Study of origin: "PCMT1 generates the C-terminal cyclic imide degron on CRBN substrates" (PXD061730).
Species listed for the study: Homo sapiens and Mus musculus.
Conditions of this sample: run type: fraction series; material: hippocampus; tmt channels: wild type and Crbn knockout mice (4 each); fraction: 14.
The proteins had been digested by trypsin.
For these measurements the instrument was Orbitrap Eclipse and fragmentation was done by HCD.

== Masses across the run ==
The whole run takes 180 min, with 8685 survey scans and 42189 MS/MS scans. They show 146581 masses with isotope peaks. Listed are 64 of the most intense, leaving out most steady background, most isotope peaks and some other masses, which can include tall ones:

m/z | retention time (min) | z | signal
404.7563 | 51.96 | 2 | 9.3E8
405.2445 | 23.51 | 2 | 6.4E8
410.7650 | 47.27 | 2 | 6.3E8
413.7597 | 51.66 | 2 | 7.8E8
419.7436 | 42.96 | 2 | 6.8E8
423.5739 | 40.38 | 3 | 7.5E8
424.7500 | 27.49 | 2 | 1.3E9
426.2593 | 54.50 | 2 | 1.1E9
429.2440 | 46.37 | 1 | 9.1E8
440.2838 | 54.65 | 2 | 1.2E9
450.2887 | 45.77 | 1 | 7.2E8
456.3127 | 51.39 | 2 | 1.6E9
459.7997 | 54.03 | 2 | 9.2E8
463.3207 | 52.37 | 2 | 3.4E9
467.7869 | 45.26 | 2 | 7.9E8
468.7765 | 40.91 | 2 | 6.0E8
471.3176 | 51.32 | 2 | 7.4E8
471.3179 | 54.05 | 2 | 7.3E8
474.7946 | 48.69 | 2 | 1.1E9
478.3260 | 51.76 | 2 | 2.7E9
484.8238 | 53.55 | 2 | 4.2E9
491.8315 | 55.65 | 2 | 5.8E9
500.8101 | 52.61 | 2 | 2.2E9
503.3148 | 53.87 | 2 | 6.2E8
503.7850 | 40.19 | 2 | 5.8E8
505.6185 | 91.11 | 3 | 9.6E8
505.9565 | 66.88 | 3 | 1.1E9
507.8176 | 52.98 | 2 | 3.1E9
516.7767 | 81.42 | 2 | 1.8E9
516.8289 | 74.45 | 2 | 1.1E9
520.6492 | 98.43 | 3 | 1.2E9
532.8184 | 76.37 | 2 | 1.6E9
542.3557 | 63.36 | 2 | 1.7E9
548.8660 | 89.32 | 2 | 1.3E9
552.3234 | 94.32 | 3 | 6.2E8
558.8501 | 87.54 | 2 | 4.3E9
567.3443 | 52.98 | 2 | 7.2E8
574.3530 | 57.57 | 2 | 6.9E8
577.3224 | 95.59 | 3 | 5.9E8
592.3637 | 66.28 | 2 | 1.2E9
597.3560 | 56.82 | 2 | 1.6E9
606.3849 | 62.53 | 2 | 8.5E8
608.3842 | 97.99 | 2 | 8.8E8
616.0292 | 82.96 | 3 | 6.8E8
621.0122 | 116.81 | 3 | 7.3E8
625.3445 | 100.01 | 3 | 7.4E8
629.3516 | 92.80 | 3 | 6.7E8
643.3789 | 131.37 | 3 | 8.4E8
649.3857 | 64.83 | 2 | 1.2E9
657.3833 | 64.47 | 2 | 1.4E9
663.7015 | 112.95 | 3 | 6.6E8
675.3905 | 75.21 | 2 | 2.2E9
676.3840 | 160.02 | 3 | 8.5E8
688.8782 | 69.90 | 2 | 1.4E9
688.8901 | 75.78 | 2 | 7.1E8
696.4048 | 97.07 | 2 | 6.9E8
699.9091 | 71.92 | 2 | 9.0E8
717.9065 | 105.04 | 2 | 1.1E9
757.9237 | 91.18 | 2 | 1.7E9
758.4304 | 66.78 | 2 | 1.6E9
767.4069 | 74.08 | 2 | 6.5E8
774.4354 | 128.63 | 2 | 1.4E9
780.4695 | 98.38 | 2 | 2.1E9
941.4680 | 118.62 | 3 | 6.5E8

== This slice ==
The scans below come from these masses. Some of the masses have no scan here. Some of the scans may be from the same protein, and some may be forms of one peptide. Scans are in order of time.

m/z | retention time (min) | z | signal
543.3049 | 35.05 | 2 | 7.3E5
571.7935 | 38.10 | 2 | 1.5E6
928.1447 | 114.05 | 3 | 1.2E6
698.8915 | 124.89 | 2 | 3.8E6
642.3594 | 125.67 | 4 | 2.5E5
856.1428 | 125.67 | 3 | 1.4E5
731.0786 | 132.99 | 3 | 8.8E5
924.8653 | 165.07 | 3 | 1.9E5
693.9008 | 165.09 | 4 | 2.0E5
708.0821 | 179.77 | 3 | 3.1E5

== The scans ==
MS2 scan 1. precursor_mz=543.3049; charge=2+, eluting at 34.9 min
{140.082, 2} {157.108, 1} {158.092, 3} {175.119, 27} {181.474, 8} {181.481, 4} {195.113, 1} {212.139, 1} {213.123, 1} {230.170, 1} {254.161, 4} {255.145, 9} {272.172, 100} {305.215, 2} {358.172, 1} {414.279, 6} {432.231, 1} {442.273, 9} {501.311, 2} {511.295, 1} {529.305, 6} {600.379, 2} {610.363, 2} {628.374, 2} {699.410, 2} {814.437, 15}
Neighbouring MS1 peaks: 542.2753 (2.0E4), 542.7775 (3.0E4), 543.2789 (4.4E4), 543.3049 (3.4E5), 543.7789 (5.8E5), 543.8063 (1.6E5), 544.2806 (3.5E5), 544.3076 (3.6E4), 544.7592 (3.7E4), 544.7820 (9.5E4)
Shortlist:
* (+304.21)-HSVADPR - 99%
From: Solute carrier family 12 member 5 (Slc12a5, Q91V14)
Fragment matches:
175.12 y(1)
272.17 y(2)
442.27 b(1)
529.31 b(2)
628.37 b(3)
699.41 b(4)
814.44 b(5)
157.11 y(1)-H2O
158.09 y(1)-NH3
254.16 y(2)-H2O
255.15 y(2)-NH3
511.30 b(2)-H2O
610.36 b(3)-H2O
414.28 a(1)
501.31 a(2)
600.38 a(3)
305.22 cleaved tag

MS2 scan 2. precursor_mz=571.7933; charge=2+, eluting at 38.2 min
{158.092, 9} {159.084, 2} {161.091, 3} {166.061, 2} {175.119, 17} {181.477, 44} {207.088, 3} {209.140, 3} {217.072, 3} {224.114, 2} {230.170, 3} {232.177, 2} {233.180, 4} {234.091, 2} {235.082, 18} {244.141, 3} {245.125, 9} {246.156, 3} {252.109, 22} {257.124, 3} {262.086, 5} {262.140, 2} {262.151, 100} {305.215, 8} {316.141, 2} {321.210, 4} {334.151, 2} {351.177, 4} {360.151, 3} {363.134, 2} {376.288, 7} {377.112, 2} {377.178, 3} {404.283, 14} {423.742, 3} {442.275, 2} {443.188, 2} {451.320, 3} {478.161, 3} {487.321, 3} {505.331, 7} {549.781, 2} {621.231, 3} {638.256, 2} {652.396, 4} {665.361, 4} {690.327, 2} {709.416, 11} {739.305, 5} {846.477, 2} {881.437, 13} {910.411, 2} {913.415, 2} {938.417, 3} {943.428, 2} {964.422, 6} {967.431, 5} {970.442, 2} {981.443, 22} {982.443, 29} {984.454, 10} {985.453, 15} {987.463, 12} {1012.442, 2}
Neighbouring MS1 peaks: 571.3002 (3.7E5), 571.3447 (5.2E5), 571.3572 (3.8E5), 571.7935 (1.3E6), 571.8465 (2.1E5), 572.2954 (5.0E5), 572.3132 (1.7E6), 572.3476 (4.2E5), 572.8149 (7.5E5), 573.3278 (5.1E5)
Shortlist:
* (+304.21)-VTC(+57.02)TDSR - 99%
From: Leucine-rich repeat flightless-interacting protein 1 (Lrrfip1, Q3UZ39)
Fragment matches:
175.12 y(1)
262.15 y(2)
377.18 y(3)
638.26 y(5)
739.31 y(6)
404.28 b(1)
505.33 b(2)
665.36 b(3)
881.44 b(5)
158.09 y(1)-NH3
244.14 y(2)-H2O
245.13 y(2)-NH3
360.15 y(3)-NH3
621.23 y(5)-NH3
487.32 b(2)-H2O
376.29 a(1)
234.09 internal TC(+57.02)-CO
262.09 internal TC(+57.02)
363.13 internal TC(+57.02)T
377.11 internal C(+57.02)TD
478.16 internal TC(+57.02)TD
305.22 cleaved tag

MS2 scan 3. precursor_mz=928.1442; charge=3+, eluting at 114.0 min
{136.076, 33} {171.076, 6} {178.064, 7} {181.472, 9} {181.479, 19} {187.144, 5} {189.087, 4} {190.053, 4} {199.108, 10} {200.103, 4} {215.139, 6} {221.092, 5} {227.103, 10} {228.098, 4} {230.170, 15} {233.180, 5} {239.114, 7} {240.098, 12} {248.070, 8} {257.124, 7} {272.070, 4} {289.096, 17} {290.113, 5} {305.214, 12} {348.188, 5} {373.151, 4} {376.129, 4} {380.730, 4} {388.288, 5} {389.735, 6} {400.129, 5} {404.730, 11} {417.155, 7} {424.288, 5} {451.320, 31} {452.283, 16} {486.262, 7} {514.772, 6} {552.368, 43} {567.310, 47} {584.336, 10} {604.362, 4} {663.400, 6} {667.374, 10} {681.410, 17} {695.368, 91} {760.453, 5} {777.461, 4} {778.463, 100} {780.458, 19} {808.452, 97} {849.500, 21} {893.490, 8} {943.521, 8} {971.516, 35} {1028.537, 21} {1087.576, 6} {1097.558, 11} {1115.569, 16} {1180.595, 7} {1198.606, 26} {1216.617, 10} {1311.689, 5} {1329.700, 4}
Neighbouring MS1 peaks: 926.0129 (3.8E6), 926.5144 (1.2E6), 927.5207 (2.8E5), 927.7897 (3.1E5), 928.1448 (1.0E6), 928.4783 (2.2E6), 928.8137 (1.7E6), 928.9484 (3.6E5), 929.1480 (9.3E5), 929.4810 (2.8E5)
Shortlist:
* (+304.21)-FDQLYGSTITSC(+57.02)QQAPETK(+304.21) - 99%
From: Teneurin-4 (Tenm4, Q3UHK6)
Fragment matches:
451.32 y(1)
552.37 y(2)
681.41 y(3)
778.46 y(4)
389.74 y(4)++
849.50 y(5)
452.28 b(1)
567.31 b(2)
695.37 b(3)
808.45 b(4)
971.52 b(5)
1028.54 b(6)
1115.57 b(7)
1216.62 b(8)
1329.70 b(9)
663.40 y(3)-H2O
760.45 y(4)-H2O
380.73 y(4)-H2O++
1097.56 b(7)-H2O
1198.61 b(8)-H2O
1311.69 b(9)-H2O
424.29 a(1)
667.37 a(3)
780.46 a(4)
943.52 a(5)
1087.58 a(7)
171.08 internal ST-H2O
187.14 internal TI-CO
189.09 internal ST
199.11 internal PE-CO
200.10 internal QA
215.14 internal TI
221.09 internal YG
227.10 internal PE
248.07 internal SC(+57.02)
257.12 internal QQ
289.10 internal C(+57.02)Q
376.13 internal SC(+57.02)Q
417.16 internal C(+57.02)QQ
136.08 immonium Y
305.21 cleaved tag

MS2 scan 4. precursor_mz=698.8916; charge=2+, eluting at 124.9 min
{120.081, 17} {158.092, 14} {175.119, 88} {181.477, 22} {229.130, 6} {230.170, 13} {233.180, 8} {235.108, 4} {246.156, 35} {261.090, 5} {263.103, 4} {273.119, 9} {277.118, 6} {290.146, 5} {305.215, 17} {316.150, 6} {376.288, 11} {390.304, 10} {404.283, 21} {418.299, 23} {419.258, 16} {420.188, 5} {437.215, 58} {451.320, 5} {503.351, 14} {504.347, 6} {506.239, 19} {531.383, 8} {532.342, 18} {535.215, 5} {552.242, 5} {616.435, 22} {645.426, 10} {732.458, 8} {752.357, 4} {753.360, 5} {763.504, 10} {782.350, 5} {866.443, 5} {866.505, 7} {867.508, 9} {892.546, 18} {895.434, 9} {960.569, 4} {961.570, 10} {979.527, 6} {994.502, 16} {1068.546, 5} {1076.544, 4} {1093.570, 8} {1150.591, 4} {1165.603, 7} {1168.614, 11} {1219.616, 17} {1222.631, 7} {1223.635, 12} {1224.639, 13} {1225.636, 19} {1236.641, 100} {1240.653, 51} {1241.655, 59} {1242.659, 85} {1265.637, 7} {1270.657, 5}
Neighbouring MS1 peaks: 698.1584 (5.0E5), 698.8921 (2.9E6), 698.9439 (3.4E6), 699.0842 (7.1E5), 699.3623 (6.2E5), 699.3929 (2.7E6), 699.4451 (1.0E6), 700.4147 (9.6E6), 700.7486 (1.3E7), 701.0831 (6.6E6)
Shortlist:
* (+304.21)-NLLSLDFDR - 99%
From: Teneurin-4 (Tenm4, Q3UHK6)
Fragment matches:
175.12 y(1)
290.15 y(2)
437.22 y(3)
552.24 y(4)
752.36 y(6)
419.26 b(1)
532.34 b(2)
645.43 b(3)
732.46 b(4)
960.57 b(6)
158.09 y(1)-NH3
273.12 y(2)-NH3
420.19 y(3)-NH3
535.22 y(4)-NH3
504.35 a(2)
316.15 internal SLD
120.08 immonium F
305.22 cleaved tag
Likely interfering peptide: (+304.21)-VVLFEMEAR (2+, m/z 699.39): y(2) 246.16, b(2) 503.35, y(4) 506.24, b(3) 616.44, b(4) 763.50, y(6) 782.35, b(5) 892.55, y(7) 895.43, y(8) 994.50

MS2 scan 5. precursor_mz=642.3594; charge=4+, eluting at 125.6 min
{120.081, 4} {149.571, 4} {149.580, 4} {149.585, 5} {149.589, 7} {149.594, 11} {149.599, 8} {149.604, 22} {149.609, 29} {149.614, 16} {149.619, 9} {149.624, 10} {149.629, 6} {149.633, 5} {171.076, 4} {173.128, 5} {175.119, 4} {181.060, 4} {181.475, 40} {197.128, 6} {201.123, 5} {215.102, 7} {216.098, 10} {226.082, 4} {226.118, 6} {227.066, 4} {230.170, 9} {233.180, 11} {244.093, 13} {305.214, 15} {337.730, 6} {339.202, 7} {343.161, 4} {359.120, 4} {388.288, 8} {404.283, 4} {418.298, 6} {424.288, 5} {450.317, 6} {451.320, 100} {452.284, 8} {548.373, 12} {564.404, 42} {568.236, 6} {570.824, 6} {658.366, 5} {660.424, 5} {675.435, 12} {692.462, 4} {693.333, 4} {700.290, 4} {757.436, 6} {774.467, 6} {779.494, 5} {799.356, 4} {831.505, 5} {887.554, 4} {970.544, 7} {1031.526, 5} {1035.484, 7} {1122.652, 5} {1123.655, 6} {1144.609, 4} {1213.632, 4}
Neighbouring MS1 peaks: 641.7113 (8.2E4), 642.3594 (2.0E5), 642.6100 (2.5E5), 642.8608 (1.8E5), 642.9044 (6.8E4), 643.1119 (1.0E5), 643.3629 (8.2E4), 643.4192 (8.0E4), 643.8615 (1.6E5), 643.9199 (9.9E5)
Shortlist:
* VDQDQNVVHPQLLSLTSQLK(+304.21) - 90%
From: Solute carrier family 12 member 5 (Slc12a5, Q91V14)
Fragment matches:
451.32 y(1)
564.40 y(2)
692.46 y(3)
779.49 y(4)
215.10 b(2)
343.16 b(3)
700.29 b(6)
799.36 b(7)
1035.48 b(9)
675.44 y(3)-NH3
568.24 b(5)-H2O
339.20 internal PQL
359.12 internal DQD
452.28 internal PQLL
305.21 cleaved tag

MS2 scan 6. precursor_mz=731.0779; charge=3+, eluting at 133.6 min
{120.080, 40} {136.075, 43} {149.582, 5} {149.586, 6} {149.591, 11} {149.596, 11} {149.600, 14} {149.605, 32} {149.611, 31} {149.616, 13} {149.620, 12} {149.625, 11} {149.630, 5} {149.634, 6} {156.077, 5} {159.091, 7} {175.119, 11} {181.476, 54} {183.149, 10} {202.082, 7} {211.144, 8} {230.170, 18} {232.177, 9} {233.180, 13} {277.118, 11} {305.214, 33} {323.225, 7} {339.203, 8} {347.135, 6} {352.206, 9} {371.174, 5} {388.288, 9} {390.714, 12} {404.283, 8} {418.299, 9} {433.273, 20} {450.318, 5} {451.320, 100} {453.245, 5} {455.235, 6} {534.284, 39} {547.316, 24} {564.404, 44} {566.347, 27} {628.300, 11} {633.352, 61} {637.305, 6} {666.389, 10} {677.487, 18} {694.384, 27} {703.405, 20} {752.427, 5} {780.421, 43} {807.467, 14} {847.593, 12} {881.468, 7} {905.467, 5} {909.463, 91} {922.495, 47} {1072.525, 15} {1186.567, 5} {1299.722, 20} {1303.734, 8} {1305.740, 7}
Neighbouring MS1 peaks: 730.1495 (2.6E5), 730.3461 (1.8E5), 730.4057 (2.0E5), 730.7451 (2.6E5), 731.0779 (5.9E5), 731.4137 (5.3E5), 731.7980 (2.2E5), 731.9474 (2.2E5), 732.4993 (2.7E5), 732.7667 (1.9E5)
Shortlist:
* (+304.21)-GGDVFEYNSAGLLIK(+304.21) - 99%
From: Teneurin-4 (Tenm4, Q3UHK6)
Fragment matches:
451.32 y(1)
564.40 y(2)
677.49 y(3)
847.59 y(5)
534.28 b(3)
633.35 b(4)
780.42 b(5)
909.46 b(6)
1072.53 b(7)
1186.57 b(8)
752.43 a(5)
881.47 a(6)
202.08 internal NS
277.12 internal FE
120.08 immonium F
136.08 immonium Y
305.21 cleaved tag

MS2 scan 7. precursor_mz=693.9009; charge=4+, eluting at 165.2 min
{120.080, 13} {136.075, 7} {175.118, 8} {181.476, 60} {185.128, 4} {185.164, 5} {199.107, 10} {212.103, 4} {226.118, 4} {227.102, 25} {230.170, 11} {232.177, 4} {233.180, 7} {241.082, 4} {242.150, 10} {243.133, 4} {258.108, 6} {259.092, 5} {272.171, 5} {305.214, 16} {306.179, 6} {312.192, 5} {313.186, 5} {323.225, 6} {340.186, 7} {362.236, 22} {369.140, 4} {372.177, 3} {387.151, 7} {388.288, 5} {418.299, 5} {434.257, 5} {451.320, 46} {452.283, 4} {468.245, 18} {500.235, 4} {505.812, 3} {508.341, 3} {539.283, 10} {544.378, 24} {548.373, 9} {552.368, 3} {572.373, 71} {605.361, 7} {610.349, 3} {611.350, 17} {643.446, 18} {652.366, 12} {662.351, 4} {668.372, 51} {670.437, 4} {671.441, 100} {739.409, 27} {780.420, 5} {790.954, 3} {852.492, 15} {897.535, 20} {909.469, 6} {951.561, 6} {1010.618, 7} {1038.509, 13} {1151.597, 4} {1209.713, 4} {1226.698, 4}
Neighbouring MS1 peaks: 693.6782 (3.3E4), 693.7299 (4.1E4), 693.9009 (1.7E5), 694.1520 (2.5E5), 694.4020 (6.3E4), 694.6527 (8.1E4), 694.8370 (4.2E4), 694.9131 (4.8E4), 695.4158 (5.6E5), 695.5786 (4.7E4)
Shortlist:
* (+304.21)-GPIVPEIQALQEEIVIAGC(+57.02)K(+304.21) - 99%
From: Teneurin-4 (Tenm4, Q3UHK6)
Fragment matches:
451.32 y(1)
611.35 y(2)
306.18 y(2)++
668.37 y(3)
739.41 y(4)
852.49 y(5)
951.56 y(6)
362.24 b(1)
572.37 b(3)
671.44 b(4)
897.54 b(6)
1010.62 b(7)
1209.71 b(9)
544.38 a(3)
643.45 a(4)
185.13 internal AL
199.11 internal PE-CO
227.10 internal PE
241.08 internal EE-H2O
242.15 internal IQ
243.13 internal EI
258.11 internal QE
259.09 internal EE
313.19 internal IQA
340.19 internal PEI
369.14 internal QEE-H2O
372.18 internal EEI
387.15 internal QEE
468.25 internal PEIQ
500.24 internal LQEE
539.28 internal PEIQA
652.37 internal PEIQAL
305.21 cleaved tag

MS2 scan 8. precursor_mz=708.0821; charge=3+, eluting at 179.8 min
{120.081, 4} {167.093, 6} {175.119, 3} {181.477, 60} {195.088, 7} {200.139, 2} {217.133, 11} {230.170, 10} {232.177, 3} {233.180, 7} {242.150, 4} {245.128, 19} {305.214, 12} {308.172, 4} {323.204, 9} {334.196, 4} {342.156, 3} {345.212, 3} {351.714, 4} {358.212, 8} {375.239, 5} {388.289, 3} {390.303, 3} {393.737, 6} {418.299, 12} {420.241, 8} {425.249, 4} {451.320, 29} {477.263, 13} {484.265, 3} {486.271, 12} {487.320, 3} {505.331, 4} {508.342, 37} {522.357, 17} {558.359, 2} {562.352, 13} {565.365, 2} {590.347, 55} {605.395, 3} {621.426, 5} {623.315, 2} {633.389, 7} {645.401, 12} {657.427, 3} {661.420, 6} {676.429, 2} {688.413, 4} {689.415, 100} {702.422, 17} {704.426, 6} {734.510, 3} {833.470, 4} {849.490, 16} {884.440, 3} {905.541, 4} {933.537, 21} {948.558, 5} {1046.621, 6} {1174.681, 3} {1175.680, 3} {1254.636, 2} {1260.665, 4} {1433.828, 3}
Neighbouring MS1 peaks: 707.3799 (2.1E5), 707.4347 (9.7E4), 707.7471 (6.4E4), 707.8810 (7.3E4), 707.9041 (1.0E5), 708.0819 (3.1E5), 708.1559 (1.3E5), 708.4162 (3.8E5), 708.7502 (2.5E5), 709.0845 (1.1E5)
Shortlist:
* (+304.21)-DGIVPFLQVFGHGK(+304.21) - 99%
From: Solute carrier family 12 member 5 (Slc12a5, Q91V14) (or a close relative)
Fragment matches:
451.32 y(1)
508.34 y(2)
645.40 y(3)
323.20 y(3)++
702.42 y(4)
351.71 y(4)++
849.49 y(5)
425.25 y(5)++
948.56 y(6)
1433.83 y(10)
420.24 b(1)
477.26 b(2)
590.35 b(3)
689.42 b(4)
933.54 b(6)
1046.62 b(7)
1174.68 b(8)
562.35 a(3)
661.42 a(4)
905.54 a(6)
167.09 internal GH-CO
195.09 internal GH
217.13 internal PF-CO
242.15 internal LQ
245.13 internal PF
342.16 internal FGH
358.21 internal PFL
486.27 internal PFLQ
120.08 immonium F
305.21 cleaved tag
1175.68 b(8) M+1

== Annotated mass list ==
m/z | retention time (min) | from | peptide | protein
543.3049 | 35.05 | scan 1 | (+304.21)-HSVADPR | Slc12a5
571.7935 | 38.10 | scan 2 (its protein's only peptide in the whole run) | (+304.21)-VTC(+57.02)TDSR | Lrrfip1 (rests on one peptide)
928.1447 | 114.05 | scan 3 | (+304.21)-FDQLYGSTITSC(+57.02)QQAPETK(+304.21) | Tenm4
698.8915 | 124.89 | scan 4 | (+304.21)-NLLSLDFDR | Tenm4
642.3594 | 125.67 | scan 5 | VDQDQNVVHPQLLSLTSQLK(+304.21) | Slc12a5
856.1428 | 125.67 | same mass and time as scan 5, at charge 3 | VDQDQNVVHPQLLSLTSQLK(+304.21) | Slc12a5
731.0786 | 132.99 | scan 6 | (+304.21)-GGDVFEYNSAGLLIK(+304.21) | Tenm4
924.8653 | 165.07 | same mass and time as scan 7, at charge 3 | (+304.21)-GPIVPEIQALQEEIVIAGC(+57.02)K(+304.21) | Tenm4
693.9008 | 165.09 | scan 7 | (+304.21)-GPIVPEIQALQEEIVIAGC(+57.02)K(+304.21) | Tenm4
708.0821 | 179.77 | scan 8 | (+304.21)-DGIVPFLQVFGHGK(+304.21) | Slc12a5 (or a close relative)

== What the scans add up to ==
- Scans 1, 5 and 8: 3 peptides of Solute carrier family 12 member 5 (Slc12a5, Q91V14). These scans cover residues 26-32, 539-552 and 703-722 of its 1138 residues. 1 of the peptides could also come from a close relative.
- Scans 3, 4, 6 and 7: 4 peptides of Teneurin-4 (Tenm4, Q3UHK6). These scans cover residues 1041-1060, 1839-1847, 2267-2281 and 2541-2559 of its 2771 residues.